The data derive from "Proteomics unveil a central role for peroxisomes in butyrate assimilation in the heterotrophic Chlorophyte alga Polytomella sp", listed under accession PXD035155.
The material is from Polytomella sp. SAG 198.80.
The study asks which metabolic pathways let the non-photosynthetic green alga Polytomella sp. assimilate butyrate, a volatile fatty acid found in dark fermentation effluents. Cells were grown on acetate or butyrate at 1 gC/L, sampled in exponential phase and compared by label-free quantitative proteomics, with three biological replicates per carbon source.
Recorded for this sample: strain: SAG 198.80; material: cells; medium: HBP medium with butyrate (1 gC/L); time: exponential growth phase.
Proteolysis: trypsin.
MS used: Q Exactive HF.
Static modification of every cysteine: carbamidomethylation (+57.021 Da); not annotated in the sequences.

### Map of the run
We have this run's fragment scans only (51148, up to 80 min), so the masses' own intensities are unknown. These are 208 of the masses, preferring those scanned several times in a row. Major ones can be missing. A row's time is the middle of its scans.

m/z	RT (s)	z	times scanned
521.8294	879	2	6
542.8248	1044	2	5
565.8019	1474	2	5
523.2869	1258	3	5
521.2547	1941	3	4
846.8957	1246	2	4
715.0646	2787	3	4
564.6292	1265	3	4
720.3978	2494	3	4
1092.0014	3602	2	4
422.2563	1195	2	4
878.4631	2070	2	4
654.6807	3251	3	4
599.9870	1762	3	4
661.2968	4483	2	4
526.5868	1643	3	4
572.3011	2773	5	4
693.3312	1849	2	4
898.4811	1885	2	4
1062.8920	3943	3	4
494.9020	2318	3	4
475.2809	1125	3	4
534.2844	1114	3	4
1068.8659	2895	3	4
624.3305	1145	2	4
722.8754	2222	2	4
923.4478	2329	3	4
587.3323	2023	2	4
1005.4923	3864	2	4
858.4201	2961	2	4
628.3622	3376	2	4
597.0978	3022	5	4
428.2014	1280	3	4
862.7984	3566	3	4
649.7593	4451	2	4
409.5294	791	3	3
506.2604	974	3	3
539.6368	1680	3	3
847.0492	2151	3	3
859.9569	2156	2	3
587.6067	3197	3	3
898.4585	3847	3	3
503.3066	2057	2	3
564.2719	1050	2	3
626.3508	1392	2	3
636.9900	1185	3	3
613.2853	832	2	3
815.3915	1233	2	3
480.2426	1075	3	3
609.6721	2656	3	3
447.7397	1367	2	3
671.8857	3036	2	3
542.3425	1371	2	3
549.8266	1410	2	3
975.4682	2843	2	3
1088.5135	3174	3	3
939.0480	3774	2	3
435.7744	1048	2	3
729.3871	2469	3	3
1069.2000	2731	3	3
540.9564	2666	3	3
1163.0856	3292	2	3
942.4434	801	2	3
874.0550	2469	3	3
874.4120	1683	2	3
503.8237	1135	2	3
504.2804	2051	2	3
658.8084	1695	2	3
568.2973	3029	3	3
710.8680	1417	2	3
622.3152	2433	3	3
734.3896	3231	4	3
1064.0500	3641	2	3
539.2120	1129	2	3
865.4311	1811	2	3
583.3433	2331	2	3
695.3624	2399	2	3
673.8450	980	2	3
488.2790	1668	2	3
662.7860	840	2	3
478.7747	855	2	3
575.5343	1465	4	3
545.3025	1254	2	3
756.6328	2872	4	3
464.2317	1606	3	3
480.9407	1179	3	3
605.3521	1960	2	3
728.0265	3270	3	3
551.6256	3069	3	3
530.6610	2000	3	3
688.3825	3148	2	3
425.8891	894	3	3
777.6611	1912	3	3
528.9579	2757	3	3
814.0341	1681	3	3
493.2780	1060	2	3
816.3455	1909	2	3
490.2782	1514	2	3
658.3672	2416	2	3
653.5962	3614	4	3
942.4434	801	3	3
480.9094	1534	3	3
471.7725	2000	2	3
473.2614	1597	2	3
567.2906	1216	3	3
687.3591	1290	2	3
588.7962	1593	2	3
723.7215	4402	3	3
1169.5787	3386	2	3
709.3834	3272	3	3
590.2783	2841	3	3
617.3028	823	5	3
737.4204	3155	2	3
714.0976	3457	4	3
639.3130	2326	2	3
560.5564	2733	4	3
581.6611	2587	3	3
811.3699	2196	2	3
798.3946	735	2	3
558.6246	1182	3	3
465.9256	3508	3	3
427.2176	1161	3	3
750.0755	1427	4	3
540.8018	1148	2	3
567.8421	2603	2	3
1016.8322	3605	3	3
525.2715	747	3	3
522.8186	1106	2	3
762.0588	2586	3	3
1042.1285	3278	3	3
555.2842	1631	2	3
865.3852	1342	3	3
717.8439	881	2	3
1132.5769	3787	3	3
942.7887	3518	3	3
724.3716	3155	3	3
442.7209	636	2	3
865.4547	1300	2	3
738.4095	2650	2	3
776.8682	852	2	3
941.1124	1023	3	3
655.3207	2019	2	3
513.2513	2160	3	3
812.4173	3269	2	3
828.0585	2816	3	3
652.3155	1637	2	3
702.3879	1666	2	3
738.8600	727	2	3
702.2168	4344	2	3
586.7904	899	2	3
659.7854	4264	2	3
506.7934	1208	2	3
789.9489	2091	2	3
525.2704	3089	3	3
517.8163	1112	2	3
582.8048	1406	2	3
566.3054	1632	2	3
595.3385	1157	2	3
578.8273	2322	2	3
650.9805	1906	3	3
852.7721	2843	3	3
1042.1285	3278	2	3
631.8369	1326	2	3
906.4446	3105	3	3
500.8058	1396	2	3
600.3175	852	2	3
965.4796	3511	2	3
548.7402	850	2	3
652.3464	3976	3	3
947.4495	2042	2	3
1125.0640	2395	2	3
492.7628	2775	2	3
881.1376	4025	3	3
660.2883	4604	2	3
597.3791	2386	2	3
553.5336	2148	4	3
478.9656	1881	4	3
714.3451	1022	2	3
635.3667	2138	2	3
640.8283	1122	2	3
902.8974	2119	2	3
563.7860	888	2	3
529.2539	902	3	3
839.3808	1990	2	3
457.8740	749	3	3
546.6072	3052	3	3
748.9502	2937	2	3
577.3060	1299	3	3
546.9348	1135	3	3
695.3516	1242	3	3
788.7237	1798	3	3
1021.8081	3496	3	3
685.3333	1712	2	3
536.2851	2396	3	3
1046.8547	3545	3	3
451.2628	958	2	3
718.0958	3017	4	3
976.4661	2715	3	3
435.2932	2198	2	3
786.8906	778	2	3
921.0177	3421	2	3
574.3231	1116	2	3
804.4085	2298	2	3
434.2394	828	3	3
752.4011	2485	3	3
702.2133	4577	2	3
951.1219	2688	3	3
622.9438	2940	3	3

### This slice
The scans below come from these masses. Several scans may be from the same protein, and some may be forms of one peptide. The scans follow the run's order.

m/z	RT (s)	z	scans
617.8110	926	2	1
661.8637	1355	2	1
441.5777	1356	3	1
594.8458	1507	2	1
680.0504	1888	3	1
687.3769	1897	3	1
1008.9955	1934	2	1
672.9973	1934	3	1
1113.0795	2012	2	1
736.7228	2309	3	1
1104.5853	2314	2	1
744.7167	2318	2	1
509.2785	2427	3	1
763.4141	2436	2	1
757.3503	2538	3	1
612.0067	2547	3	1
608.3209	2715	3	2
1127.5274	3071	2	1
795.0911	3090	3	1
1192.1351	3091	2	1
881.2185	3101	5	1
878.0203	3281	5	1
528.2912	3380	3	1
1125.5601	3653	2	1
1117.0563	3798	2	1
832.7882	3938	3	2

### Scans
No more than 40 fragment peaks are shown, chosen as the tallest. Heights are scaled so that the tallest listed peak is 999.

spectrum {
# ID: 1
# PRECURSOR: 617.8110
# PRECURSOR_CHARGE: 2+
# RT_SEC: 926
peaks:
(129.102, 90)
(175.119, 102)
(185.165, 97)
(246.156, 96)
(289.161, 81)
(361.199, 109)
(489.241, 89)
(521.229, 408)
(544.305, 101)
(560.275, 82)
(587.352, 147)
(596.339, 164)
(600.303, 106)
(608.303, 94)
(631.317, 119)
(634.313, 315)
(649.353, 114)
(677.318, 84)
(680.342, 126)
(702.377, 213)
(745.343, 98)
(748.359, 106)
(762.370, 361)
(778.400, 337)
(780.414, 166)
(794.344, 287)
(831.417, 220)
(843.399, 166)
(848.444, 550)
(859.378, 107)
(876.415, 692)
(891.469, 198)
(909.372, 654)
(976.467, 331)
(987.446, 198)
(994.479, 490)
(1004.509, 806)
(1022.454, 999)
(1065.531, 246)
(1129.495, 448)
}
ID: VIIDM(diox)AAAGDAR [90%]
Fragment annotation:
ion	m/z
y1	175.119
y2	246.156
y5	489.241
y6	560.275
y7	631.317
y8	794.344
y9	909.372
y10	1022.454
a2	185.165

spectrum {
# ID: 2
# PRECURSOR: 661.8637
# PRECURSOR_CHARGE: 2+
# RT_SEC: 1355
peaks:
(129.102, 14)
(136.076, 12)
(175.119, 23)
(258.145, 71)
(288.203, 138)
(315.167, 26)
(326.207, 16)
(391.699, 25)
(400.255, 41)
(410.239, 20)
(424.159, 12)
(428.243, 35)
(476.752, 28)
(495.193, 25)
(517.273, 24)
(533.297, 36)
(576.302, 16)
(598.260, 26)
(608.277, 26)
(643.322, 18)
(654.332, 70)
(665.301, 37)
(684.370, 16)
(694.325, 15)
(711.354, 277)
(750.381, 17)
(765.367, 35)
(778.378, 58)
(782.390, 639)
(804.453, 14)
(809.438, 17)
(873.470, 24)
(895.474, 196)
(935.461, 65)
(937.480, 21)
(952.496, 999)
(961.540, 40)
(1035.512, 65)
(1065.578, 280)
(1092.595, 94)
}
ID: SGLLGIAGHNDLR [99%]
Fragment annotation:
ion	m/z
y1	175.119
y2	288.203
y4	517.273
y5	654.332
y6	711.354
y7	782.390
y7++	391.699
y8	895.474
y9	952.496
y9++	476.752
y10	1065.578
y10++	533.297
b3	258.145
b11	1035.512
y6-NH3	694.325
y7-NH3	765.367
y9-NH3	935.461
b5-H2O	410.239
int(GHND)	424.159

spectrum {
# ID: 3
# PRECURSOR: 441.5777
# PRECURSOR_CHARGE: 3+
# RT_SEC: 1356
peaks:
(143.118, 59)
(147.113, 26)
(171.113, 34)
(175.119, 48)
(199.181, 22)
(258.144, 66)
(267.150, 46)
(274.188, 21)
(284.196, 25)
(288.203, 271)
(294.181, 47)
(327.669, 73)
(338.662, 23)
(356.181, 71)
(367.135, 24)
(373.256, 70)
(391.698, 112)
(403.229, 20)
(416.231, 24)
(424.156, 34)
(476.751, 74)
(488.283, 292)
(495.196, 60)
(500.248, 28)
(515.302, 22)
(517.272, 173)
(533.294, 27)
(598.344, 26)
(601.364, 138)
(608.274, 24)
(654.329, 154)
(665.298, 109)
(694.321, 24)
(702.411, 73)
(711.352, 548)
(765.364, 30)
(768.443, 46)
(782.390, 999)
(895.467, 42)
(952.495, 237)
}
The same neutral mass as scan 2, in a different charge state and at about the same time. The peaks in common include scan 2's y5, y6, y7, y7++, y8, y9, y9++ and y10++.
ID: SGLLGIAGHNDLR [99%]
Fragment annotation:
ion	m/z
y1	175.119
y2	288.203
y3	403.229
y4	517.272
y5	654.329
y5++	327.669
y6	711.352
y6++	356.181
y7	782.390
y7++	391.698
y8	895.467
y9	952.495
y9++	476.751
y10++	533.294
b3	258.144
y4-NH3	500.248
y6-NH3	694.321
y7-NH3	765.364
int(GL-CO)	143.118
int(GL)	171.113
int(GLL)	284.196
int(HND)	367.135
int(GHND)	424.156

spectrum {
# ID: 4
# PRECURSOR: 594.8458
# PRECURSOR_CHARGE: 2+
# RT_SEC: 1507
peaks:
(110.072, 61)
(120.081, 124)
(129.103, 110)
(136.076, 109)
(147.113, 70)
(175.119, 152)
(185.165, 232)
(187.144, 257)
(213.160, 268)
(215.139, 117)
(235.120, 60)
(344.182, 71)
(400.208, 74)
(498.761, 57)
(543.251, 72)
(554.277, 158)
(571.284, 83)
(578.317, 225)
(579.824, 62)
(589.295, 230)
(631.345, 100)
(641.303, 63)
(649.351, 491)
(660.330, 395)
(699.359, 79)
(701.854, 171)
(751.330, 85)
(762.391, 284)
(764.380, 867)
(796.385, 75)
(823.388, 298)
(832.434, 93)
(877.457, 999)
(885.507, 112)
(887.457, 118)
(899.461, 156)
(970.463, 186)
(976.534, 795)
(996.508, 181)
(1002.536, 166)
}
ID: VLVLN(deam)AGSSSLK [99%]
Fragment annotation:
ion	m/z
y1	147.113
y6	578.317
y7	649.351
y8	764.380
y9	877.457
y10	976.534
b2	213.160
y1-H2O	129.103
y7-H2O	631.345
a2	185.165

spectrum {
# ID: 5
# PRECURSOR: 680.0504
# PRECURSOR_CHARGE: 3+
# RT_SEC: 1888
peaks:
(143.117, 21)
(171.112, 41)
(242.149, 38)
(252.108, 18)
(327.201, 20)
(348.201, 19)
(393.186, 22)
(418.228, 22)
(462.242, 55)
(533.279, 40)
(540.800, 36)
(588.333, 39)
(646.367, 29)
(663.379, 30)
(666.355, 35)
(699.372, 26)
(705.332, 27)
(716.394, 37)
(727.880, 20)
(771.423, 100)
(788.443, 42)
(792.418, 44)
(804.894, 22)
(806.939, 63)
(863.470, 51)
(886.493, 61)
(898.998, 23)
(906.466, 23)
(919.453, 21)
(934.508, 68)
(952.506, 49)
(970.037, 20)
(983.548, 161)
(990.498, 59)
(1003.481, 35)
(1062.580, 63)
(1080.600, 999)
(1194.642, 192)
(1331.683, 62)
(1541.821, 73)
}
ID: VAAALAPLHNPPGLQGIEAAK [99%]
Fragment annotation:
ion	m/z
y4	418.228
y6	588.333
y7	716.394
y9	886.493
y10	983.548
y11	1080.600
y11++	540.800
y12	1194.642
y13++	666.355
y15	1541.821
y15++	771.423
y16++	806.939
y18++	898.998
y19++	934.508
y20++	970.037
b2	171.112
b3	242.149
y7-NH3	699.372
y11-H2O	1062.580
a2	143.117
int(HN)	252.108
int(AAAL)	327.201
int(PLH)	348.201
int(PLHN)	462.242

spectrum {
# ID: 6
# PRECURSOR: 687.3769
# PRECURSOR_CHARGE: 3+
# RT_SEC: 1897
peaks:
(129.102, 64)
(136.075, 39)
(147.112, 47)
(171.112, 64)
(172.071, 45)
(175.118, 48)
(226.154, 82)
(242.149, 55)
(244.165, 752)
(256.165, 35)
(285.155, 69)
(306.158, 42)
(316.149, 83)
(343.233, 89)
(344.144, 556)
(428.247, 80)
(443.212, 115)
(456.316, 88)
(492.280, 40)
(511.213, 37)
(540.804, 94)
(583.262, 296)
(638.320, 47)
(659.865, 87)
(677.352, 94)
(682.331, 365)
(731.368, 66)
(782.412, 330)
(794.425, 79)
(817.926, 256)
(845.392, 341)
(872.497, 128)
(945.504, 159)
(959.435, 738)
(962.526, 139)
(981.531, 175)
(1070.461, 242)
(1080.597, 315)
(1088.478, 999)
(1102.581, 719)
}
ID: unassigned

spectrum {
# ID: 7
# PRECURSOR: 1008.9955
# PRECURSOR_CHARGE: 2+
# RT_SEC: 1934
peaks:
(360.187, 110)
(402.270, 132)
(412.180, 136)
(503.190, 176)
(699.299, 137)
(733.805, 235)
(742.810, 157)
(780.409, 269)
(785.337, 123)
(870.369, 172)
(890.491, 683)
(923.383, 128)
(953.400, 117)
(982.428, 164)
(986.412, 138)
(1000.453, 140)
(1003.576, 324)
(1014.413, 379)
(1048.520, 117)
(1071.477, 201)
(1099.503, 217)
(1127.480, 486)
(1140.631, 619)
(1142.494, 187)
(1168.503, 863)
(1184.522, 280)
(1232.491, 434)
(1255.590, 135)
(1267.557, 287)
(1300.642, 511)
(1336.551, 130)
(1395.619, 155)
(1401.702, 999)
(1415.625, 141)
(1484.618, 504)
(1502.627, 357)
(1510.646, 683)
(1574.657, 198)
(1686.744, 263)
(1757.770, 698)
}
ID: DLNCITCHLGSGSSIAAIK [99%]
Fragment annotation:
ion	m/z
y4	402.270
y10	890.491
y11	1003.576
y12	1140.631
y13	1300.642
y14	1401.702
b4	503.190
b8	1014.413
b9	1127.480
b10	1184.522
b13	1415.625
b14	1502.627
b16	1686.744
b17	1757.770
b6-H2O	699.299
b14-H2O	1484.618
b14-H2O++	742.810
a8	986.412
a9	1099.503

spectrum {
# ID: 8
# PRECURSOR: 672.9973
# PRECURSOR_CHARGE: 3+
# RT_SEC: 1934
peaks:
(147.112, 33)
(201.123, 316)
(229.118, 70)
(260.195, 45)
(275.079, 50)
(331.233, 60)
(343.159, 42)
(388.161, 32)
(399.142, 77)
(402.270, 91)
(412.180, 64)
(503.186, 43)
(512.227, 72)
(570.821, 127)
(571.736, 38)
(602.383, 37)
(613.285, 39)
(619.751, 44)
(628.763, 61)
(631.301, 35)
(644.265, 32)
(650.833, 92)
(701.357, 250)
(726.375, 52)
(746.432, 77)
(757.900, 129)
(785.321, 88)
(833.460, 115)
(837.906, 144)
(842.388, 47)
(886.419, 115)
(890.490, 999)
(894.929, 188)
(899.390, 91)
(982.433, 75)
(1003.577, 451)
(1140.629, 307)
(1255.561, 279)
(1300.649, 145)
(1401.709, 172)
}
The same neutral mass as scan 7, at another charge and at about the same time. Recurring here: scan 7's b4, y4, y10, y11, y12, y13 and y14.
ID: DLNCITCHLGSGSSIAAIK [99%]
Fragment annotation:
ion	m/z
y1	147.112
y2	260.195
y3	331.233
y4	402.270
y6	602.383
y8	746.432
y9	833.460
y10	890.490
y11	1003.577
y12	1140.629
y12++	570.821
y13	1300.649
y13++	650.833
y14	1401.709
y14++	701.357
y15++	757.900
y16++	837.906
y17++	894.929
b2	229.118
b3	343.159
b4	503.186
y17-NH3++	886.419
a2	201.123
int(NC)	275.079
int(LNC)	388.161
int(TCH)	399.142
int(ITCH)	512.227

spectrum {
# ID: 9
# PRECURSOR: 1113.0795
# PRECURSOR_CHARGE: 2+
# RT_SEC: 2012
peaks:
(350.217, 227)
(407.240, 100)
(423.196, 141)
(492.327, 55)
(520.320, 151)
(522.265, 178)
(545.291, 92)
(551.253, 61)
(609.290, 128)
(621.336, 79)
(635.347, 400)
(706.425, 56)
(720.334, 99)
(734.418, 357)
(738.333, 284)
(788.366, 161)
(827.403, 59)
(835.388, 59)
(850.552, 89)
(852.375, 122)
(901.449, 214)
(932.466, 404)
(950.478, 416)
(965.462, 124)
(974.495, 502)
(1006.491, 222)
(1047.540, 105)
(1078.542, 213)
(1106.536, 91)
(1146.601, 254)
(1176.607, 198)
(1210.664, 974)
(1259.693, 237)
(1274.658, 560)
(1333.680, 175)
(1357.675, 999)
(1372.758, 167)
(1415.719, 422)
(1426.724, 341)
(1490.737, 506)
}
ID: IVHGLDVSEPVLLNESM(ox)VEK as its M+1 isotope [99%]
Fragment annotation:
ion	m/z
y4	522.265
y5	609.290
y6	738.333
y7	852.375
y8	965.462
y9	1078.542
y11	1274.658
y13	1490.737
y18++	1006.491
b3	350.217
b4	407.240
b5	520.320
b6	635.347
b7	734.418
b9	950.478
b10	1047.540
b11	1146.601
b12	1259.693
b13	1372.758
y5-CH4SO	545.291
y6-H2O	720.334
y11-CH4SO	1210.664
y18-CH4SO++	974.495
b9-H2O	932.466
b12-H2O++	621.336
a5	492.327
a7	706.425
int(HGLD)	423.196

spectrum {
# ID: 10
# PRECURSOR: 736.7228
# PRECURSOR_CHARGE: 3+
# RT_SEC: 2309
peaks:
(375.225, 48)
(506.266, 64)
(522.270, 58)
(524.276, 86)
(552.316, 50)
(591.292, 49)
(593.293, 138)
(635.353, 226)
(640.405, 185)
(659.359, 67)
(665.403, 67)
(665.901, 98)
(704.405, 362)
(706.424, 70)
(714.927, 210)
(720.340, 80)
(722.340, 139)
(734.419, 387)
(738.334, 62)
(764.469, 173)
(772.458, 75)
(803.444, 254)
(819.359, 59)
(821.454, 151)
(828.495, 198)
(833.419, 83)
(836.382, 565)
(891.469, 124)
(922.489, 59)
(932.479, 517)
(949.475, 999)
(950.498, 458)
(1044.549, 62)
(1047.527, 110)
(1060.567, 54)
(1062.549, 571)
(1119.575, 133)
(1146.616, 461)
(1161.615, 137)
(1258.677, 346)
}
ID: IVHGLDVSEPVLLNESMVEK [99%]
Fragment annotation:
ion	m/z
y3	375.225
y4	506.266
y5	593.293
y6	722.340
y7	836.382
y8	949.475
y9	1062.549
y10	1161.615
y11	1258.677
b6	635.353
b7	734.419
b8	821.454
b9	950.498
b10++	524.276
b11	1146.616
y7-NH3	819.359
y9-H2O	1044.549
b8-H2O	803.444
b9-H2O	932.479
a7	706.424

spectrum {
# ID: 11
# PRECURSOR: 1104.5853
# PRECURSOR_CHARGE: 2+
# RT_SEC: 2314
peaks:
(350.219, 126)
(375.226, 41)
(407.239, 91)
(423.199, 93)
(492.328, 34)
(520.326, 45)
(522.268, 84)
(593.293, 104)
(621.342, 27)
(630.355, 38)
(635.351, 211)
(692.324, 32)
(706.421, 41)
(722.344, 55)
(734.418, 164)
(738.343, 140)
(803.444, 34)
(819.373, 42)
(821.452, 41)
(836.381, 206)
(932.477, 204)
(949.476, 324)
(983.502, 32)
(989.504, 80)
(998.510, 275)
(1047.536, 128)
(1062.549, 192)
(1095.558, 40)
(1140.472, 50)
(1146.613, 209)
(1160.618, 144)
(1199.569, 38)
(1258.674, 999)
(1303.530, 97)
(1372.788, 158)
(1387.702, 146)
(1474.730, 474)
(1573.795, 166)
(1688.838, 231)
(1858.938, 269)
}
Same neutral mass as scan 10, at another charge and at about the same time. Recurring here: that scan's b11, y3, y5, y6, y7, y8, y9 and y11.
ID: IVHGLDVSEPVLLNESMVEK [99%]
Fragment annotation:
ion	m/z
y3	375.226
y5	593.293
y6	722.344
y7	836.381
y8	949.476
y9	1062.549
y11	1258.674
y12	1387.702
y13	1474.730
y14	1573.795
y15	1688.838
y17	1858.938
y18++	998.510
b3	350.219
b4	407.239
b5	520.326
b6	635.351
b7	734.418
b8	821.452
b10	1047.536
b11	1146.613
b12++	630.355
b13	1372.788
y18-H2O++	989.504
b8-H2O	803.444
b9-H2O	932.477
b12-H2O++	621.342
a5	492.328
a7	706.421
precursor-H2O++	1095.558
int(HGLD)	423.199

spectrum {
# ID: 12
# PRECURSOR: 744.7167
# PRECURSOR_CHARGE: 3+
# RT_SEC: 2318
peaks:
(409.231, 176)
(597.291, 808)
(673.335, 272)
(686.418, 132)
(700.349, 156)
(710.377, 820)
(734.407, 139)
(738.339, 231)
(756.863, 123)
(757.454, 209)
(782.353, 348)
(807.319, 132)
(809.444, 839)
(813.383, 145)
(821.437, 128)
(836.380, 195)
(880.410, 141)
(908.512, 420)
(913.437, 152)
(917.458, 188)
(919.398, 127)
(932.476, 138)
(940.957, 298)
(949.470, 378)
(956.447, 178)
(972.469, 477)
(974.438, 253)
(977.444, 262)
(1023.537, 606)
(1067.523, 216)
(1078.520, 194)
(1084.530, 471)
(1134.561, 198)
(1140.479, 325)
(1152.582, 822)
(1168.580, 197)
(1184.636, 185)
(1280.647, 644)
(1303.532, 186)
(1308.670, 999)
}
ID: IVHGLDVSEPVLLNESMVEK with an aluminium ion in place of three protons (+23.958 Da) (unlocalised) [40%]
Fragment annotation:
ion	m/z
y7	836.380
y8	949.470
y16++	913.437
b7	734.407
b8	821.437
b9	974.438
b9-H2O	956.447
b11-H2O	1152.582

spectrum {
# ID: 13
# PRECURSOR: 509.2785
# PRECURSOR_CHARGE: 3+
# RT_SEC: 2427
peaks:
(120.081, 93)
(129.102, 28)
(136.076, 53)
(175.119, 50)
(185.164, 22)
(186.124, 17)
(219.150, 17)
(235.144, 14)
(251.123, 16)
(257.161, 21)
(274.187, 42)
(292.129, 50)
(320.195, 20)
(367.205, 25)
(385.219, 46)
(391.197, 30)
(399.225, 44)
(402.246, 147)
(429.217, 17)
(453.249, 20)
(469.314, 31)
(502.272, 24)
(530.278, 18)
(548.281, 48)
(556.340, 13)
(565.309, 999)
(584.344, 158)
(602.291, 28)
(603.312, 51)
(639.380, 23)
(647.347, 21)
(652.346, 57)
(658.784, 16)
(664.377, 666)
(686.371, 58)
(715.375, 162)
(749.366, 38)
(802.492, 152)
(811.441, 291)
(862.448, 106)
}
ID: GKLGLDMFVYQVR [99%]
Fragment annotation:
ion	m/z
y1	175.119
y2	274.187
y3	402.246
y4	565.309
y5	664.377
y6	811.441
b2	186.124
b5	469.314
b6	584.344
b7	715.375
b8	862.448
y2-NH3	257.161
y3-NH3	385.219
y4-NH3	548.281
y5-NH3	647.347
int(YQ)	292.129
int(VYQ)	391.197
int(LGLD)	399.225
immonium F	120.081
immonium Y	136.076

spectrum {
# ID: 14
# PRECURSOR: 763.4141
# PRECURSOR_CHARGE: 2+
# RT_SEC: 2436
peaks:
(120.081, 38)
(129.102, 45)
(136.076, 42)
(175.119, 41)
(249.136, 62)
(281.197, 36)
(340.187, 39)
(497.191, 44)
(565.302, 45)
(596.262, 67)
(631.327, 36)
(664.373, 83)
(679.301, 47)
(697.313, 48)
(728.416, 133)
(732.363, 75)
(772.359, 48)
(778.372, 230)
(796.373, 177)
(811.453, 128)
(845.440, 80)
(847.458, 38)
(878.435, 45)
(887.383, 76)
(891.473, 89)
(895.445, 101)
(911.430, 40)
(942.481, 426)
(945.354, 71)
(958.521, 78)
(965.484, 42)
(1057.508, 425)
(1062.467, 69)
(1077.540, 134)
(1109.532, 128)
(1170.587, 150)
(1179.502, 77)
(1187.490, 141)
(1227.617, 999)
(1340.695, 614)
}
The same neutral mass as scan 13, at another charge and at about the same time. Shared peaks include scan 13's y1, y4, y5 and y6.
ID: GKLGLDMFVYQVR [99%]
Fragment annotation:
ion	m/z
y1	175.119
y4	565.302
y5	664.373
y6	811.453
y7	942.481
y8	1057.508
y9	1170.587
y10	1227.617
y11	1340.695
b3-H2O	281.197
immonium F	120.081
immonium Y	136.076

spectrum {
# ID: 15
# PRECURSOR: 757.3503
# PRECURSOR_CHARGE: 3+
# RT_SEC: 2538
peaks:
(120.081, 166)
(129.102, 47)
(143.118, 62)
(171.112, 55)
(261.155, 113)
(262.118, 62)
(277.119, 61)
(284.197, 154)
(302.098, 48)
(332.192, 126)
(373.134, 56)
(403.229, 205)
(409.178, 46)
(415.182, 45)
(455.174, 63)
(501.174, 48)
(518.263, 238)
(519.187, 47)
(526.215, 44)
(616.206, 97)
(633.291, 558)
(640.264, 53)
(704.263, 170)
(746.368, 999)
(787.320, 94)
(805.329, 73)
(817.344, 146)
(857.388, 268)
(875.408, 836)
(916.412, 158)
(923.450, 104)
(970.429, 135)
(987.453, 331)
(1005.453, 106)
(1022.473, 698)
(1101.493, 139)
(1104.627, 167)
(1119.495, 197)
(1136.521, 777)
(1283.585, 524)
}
ID: GLIADGM(ox)QNAFNFELDDAANK [99%]
Fragment annotation:
ion	m/z
y2	261.155
y3	332.192
y4	403.229
y7	746.368
y8	875.408
y9	1022.473
y10	1136.521
y11	1283.585
b2	171.112
b3	284.197
b9	916.412
b10	987.453
y1-H2O	129.102
y9-NH3	1005.453
y10-NH3	1119.495
b10-CH4SO	923.450
b10-NH3	970.429
a2	143.118
int(FN)	262.118
int(FE)	277.119
int(DDA)	302.098
int(DDAA)	373.134
int(LDDA)	415.182
immonium F	120.081

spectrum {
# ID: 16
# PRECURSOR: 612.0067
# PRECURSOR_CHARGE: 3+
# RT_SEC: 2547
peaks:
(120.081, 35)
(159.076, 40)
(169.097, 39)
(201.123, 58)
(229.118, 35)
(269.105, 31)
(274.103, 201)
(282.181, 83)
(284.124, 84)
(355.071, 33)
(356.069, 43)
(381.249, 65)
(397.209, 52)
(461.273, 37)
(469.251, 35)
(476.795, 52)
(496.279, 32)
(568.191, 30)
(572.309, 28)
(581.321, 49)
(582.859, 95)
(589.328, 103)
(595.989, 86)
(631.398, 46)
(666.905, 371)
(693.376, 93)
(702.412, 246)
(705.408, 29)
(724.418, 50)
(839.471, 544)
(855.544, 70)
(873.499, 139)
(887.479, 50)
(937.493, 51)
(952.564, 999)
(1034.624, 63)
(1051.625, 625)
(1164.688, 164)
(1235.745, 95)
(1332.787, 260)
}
ID: TGDIDPALVLHLQNSLK [99%]
Fragment annotation:
ion	m/z
y4	461.273
y5	589.328
y6	702.412
y7	839.471
y8	952.564
y9	1051.625
y10++	582.859
y11	1235.745
y12	1332.787
y12++	666.905
y13++	724.418
b2	159.076
b3	274.103
y5-NH3	572.309
int(PA)	169.097
int(SL)	201.123
int(DI)	229.118
int(PAL)	282.181
int(DPA)	284.124
int(PALV)	381.249
int(IDPA)	397.209

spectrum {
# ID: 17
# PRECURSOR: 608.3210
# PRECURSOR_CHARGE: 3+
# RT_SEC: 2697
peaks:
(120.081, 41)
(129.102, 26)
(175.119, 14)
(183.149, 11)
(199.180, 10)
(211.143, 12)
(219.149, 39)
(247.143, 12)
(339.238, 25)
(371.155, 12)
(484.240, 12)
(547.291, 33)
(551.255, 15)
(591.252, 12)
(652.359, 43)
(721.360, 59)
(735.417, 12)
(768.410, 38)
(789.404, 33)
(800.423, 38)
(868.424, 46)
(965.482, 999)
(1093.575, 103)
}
ID: VFSADPLKPFIGGGFDR [99%]
Fragment annotation:
ion	m/z
y1	175.119
y5	551.255
y7	721.360
y8	868.424
y9	965.482
y10	1093.575
y10++	547.291
y12++	652.359
b2	247.143
y6-NH3	591.252
a2	219.149
int(PL-CO)	183.149
int(PL)	211.143
int(PLK)	339.238
int(SADP)	371.155
immonium F	120.081

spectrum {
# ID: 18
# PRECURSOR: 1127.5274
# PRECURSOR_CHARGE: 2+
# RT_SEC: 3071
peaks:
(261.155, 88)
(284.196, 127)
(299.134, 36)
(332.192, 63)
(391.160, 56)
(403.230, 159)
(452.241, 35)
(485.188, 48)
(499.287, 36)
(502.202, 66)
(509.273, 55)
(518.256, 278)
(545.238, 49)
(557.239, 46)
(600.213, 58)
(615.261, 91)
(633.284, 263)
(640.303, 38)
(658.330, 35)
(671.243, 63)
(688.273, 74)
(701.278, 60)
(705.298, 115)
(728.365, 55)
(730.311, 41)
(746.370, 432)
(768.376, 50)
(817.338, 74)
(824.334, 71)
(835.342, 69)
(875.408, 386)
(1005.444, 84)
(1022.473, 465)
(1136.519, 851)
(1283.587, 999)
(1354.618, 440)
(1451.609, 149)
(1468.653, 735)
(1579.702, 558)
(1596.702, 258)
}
Against scan 15, the neutral mass is about 15.99 Da lighter. Recurring here: that scan's y2, y3, y4, y7, y8, y9, y10 and y11.
ID: GLIADGMQNAFNFELDDAANK [99%]
Fragment annotation:
ion	m/z
y2	261.155
y3	332.192
y4	403.230
y5	518.256
y6	633.284
y7	746.370
y8	875.408
y9	1022.473
y10	1136.519
y11	1283.587
y12	1354.618
y13	1468.653
y14	1596.702
b3	284.196
b7	658.330
y6-H2O	615.261
y7-H2O	728.365
y9-NH3	1005.444
y14-NH3	1579.702
b6-H2O	509.273
b7-H2O	640.303
b8-H2O	768.376
int(NFE)	391.160

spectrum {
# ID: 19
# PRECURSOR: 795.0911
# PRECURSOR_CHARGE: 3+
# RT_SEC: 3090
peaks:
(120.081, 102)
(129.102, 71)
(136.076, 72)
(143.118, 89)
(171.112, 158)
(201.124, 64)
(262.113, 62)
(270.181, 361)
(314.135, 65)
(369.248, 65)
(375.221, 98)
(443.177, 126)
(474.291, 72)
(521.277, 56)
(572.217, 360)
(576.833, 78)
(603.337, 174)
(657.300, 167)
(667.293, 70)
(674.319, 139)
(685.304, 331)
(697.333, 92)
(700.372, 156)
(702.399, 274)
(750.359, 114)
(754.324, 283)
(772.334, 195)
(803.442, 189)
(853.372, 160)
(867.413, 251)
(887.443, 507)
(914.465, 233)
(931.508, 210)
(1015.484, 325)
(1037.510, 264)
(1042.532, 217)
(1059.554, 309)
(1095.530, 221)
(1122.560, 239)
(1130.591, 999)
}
ID: AVVVPTDEELSIAQQTVEVVEK [99%]
Fragment annotation:
ion	m/z
y3	375.221
y4	474.291
y5	603.337
y6	702.399
y7	803.442
y8	931.508
y9	1059.554
y10	1130.591
b2	171.112
b3	270.181
b4	369.248
y1-H2O	129.102
y8-NH3	914.465
y9-NH3	1042.532
y9-H2O++	521.277
b11-H2O	1122.560
a2	143.118
int(LS)	201.124
int(PTD)	314.135
int(PTDE)	443.177
int(PTDEE)	572.217
int(PTDEEL)	685.304

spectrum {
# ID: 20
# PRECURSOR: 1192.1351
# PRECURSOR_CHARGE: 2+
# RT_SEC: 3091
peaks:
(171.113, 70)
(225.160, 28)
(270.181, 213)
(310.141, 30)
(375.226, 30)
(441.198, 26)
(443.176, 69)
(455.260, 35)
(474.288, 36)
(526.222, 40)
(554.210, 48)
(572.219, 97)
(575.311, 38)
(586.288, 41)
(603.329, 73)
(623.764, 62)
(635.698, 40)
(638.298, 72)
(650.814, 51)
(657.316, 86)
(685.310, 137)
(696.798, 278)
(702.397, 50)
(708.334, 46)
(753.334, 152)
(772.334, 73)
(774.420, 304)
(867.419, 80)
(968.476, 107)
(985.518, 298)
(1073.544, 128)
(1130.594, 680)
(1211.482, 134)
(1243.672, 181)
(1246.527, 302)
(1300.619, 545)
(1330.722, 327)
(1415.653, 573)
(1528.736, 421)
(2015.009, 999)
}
Same neutral mass as scan 19, at another charge and at about the same time. Recurring here: that scan's b2, b3, y3, y4, y5, y6 and y10.
ID: AVVVPTDEELSIAQQTVEVVEK [90%]
Fragment annotation:
ion	m/z
y3	375.226
y4	474.288
y5	603.329
y6	702.397
y10	1130.594
y11	1243.672
y12	1330.722
y18	2015.009
b2	171.113
b3	270.181
int(PTDE)	443.176
int(PTDEE)	572.219

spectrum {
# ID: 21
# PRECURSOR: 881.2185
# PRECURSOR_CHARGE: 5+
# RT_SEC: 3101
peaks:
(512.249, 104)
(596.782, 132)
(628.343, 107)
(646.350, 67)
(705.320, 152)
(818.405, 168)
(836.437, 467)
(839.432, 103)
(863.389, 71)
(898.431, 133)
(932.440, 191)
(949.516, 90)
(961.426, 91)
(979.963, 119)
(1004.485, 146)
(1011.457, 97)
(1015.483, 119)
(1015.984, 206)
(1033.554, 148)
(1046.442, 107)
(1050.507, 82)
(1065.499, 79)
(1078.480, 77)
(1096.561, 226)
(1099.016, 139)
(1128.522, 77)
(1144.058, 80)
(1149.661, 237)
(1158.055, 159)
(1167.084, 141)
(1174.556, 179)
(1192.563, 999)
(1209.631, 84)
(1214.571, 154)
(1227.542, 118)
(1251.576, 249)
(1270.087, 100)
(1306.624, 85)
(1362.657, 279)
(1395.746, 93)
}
ID: QIFGTVPNVGVFDTAYHQTM(ox)PAHAFMYGLPYNLYEEHK [35%]; or QIFGTVPNVGVFDTAYHQTMPAHAFM(ox)YGLPYNLYEEHK [25%]
Positional isomers that this scan does not fully resolve.
Fragment annotation, assuming the first:
ion	m/z
y5	705.320
y6	818.405
y7	932.440
y9	1192.563
y9++	596.782
y11	1362.657
y20++	1214.571
y22+++	898.431
b6	646.350
y8-NH3	1078.480
y9-H2O	1174.556
y21-NH3++	1270.087
b6-H2O	628.343
b8-H2O	839.432

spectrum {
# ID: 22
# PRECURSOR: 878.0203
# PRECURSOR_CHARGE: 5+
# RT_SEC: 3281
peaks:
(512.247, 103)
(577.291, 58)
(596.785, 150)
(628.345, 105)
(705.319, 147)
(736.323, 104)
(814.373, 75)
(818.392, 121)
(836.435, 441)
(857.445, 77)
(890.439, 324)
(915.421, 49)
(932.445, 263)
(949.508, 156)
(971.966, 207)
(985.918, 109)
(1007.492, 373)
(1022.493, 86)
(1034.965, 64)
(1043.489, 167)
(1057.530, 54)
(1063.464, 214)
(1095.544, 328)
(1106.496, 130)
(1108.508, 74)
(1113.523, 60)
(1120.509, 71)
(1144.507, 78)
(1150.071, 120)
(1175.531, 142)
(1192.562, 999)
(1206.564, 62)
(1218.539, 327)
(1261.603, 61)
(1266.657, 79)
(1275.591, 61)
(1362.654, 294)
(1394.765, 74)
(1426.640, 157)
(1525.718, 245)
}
ID: QIFGTVPNVGVFDTAYHQTMPAHAFMYGLPYNLYEEHK [60%]
Fragment annotation:
ion	m/z
y5	705.319
y6	818.392
y7	932.445
y9	1192.562
y9++	596.785
y11	1362.654
y12	1525.718
y20++	1206.564
b8	857.445
y7-NH3	915.421
y9-NH3	1175.531
y21-H2O++	1261.603
b6-H2O	628.345

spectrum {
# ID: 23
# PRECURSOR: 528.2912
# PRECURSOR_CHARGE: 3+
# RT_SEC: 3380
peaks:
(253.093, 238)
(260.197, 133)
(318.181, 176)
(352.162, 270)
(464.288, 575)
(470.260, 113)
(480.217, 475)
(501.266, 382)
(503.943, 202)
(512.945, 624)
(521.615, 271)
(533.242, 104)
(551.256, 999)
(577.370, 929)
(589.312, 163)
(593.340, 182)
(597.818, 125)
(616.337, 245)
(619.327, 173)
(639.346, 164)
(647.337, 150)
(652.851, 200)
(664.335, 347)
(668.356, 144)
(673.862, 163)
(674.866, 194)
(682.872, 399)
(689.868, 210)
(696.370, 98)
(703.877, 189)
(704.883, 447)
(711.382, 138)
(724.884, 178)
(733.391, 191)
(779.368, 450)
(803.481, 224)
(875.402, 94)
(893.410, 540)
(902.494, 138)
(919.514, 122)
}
ID: DHVQALDNILGFLK [99%]
Fragment annotation:
ion	m/z
y2	260.197
y4	464.288
y5	577.370
b2	253.093
b3	352.162
b4	480.217
b5	551.256
b6	664.335
b7	779.368
b8	893.410
y8-NH3	902.494
b5-H2O	533.242
b8-H2O	875.402
int(LGF)	318.181

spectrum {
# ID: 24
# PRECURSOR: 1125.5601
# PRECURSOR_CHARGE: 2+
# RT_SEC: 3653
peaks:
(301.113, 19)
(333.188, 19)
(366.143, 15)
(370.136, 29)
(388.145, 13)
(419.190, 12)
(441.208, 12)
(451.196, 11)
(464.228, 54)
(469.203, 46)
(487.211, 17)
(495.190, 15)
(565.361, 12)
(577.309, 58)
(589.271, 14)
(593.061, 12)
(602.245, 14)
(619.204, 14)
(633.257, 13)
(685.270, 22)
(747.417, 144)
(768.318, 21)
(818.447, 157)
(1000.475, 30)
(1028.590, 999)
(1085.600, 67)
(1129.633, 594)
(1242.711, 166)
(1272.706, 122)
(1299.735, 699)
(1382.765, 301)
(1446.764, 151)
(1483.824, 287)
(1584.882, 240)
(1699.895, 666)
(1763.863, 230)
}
ID: N(deam)GQSVDTTM(ox)GLTPLAGLIMGTR [98%]
Fragment annotation:
ion	m/z
y3	333.188
y4	464.228
y5	577.309
y7	747.417
y8	818.447
y10	1028.590
y11	1129.633
y12	1242.711
y13	1299.735
y14	1446.764
b3	301.113
b4	388.145
b5	487.211
b6	602.245
y15-CH4SO	1483.824
y17-CH4SO	1699.895
b4-H2O	370.136
b5-H2O	469.203
b7-H2O	685.270

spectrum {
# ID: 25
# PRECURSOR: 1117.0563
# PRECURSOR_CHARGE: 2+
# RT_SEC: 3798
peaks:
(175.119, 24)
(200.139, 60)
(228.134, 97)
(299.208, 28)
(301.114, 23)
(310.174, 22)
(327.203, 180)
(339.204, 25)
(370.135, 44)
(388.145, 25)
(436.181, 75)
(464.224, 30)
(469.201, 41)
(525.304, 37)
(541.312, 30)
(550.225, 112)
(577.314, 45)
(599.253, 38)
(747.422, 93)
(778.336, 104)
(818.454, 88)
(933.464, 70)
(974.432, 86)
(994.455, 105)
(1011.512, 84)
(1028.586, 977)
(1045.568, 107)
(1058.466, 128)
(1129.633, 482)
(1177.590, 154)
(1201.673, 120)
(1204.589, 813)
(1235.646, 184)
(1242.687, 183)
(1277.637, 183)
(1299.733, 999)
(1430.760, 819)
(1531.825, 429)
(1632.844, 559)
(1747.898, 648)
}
Relative to scan 24, this peptide measures about 17.01 Da lighter. Shared peaks include scan 24's y4, y5, y7, y8, y10, y11 and y13.
ID: NGQSVDTTMGLTPLAGLIMGTR [90%]
Fragment annotation:
ion	m/z
y1	175.119
y4	464.224
y5	577.314
y7	747.422
y8	818.454
y10	1028.586
y11	1129.633
y13	1299.733
y14	1430.760
y15	1531.825
y16	1632.844
y17	1747.898
b4-NH3	370.135
b5-NH3	469.201
int(PLAG)	339.204

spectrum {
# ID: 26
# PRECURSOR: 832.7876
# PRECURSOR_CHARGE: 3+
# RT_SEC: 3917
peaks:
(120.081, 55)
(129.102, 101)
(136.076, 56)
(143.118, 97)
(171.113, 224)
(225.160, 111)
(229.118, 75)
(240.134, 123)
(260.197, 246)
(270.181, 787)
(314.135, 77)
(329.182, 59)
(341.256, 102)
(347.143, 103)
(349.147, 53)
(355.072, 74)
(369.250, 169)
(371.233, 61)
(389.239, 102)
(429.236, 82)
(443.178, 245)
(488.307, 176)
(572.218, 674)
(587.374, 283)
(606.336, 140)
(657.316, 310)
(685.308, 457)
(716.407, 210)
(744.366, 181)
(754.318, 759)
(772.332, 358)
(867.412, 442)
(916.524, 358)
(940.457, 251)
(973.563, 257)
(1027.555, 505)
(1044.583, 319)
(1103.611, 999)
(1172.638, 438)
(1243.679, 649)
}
Compared with scan 20, this peptide measures about 113.09 Da heavier. The peaks in common include scan 20's b2 and b3. Moved by the same mass: that scan's y3 to 488.307 (y4 here), y4 to 587.374 (y5 here), y5 to 716.407 (y6 here), y10 to 1243.679 (y11 here).
ID: AVVVPTDEELSIAQQTVEVVEKL [99%]
Fragment annotation:
ion	m/z
y2	260.197
y3	389.239
y4	488.307
y5	587.374
y6	716.407
y8	916.524
y9	1044.583
y10	1172.638
y11	1243.679
b2	171.113
b3	270.181
b4	369.250
b9	940.457
y3-H2O	371.233
y9-NH3	1027.555
a2	143.118
a4	341.256
int(VE)	229.118
int(PTD)	314.135
int(QTV)	329.182
int(TVEV)	429.236
int(PTDE)	443.178
int(PTDEE)	572.218

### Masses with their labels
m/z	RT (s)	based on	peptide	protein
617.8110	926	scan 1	VIIDM(diox)AAAGDAR	Probable acetate kinase (A0A7S0VF08)
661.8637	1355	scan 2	SGLLGIAGHNDLR	Probable acetate kinase (A0A7S0VF08)
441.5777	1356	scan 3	SGLLGIAGHNDLR	Probable acetate kinase (A0A7S0VF08)
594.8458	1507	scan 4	VLVLN(deam)AGSSSLK	Probable acetate kinase (A0A7S0VF08)
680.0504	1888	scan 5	VAAALAPLHNPPGLQGIEAAK	Probable acetate kinase (A0A7S0VF08)
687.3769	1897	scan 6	not assigned	-
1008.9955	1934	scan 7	DLNCITCHLGSGSSIAAIK	Probable acetate kinase (A0A7S0VF08)
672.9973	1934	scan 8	DLNCITCHLGSGSSIAAIK	Probable acetate kinase (A0A7S0VF08)
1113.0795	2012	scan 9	IVHGLDVSEPVLLNESM(ox)VEK as its M+1 isotope	Probable acetate kinase (A0A7S0VF08)
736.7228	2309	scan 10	IVHGLDVSEPVLLNESMVEK	Probable acetate kinase (A0A7S0VF08)
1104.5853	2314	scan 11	IVHGLDVSEPVLLNESMVEK	Probable acetate kinase (A0A7S0VF08)
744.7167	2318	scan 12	IVHGLDVSEPVLLNESMVEK plus an aluminium ion in place of three protons (+23.958 Da), site not determined (only a guess)	Probable acetate kinase (A0A7S0VF08), if the peptide is right
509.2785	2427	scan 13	GKLGLDMFVYQVR	Probable acetate kinase (A0A7S0VF08)
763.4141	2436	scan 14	GKLGLDMFVYQVR	Probable acetate kinase (A0A7S0VF08)
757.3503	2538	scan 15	GLIADGM(ox)QNAFNFELDDAANK	Probable acetate kinase (A0A7S0VF08)
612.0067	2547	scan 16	TGDIDPALVLHLQNSLK	Probable acetate kinase (A0A7S0VF08)
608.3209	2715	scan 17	VFSADPLKPFIGGGFDR	Probable acetate kinase (A0A7S0VF08)
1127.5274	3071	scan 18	GLIADGMQNAFNFELDDAANK	Probable acetate kinase (A0A7S0VF08)
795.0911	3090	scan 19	AVVVPTDEELSIAQQTVEVVEK	Probable acetate kinase (A0A7S0VF08)
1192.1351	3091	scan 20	AVVVPTDEELSIAQQTVEVVEK	Probable acetate kinase (A0A7S0VF08)
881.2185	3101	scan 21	QIFGTVPNVGVFDTAYHQTM(ox)PAHAFMYGLPYNLYEEHK (only a guess)	Probable acetate kinase (A0A7S0VF08), if the peptide is right
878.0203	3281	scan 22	QIFGTVPNVGVFDTAYHQTMPAHAFMYGLPYNLYEEHK (uncertain)	Probable acetate kinase (A0A7S0VF08), if the peptide is right
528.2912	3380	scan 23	DHVQALDNILGFLK	Probable acetate kinase (A0A7S0VF08)
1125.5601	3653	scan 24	N(deam)GQSVDTTM(ox)GLTPLAGLIMGTR	Probable acetate kinase (A0A7S0VF08)
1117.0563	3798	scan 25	NGQSVDTTMGLTPLAGLIMGTR	Probable acetate kinase (A0A7S0VF08)
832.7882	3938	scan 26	AVVVPTDEELSIAQQTVEVVEKL	Probable acetate kinase (A0A7S0VF08)

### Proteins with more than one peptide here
- Scans 1, 2, 3, 4, 5, 7, 8, 9, 10, 11, 13, 14, 15, 16, 17, 18, 19, 20, 23, 24, 25 and 26: 14 peptides of Probable acetate kinase (PPAR00522_LOCUS19293, A0A7S0VF08, Polytomella parva). These scans cover residues 12-23, 26-42, 72-85, 103-122, 125-145, 211-268, 282-319, 351-371 and 390-412 of its 412 residues. Scans 12, 21 and 22 may belong here too.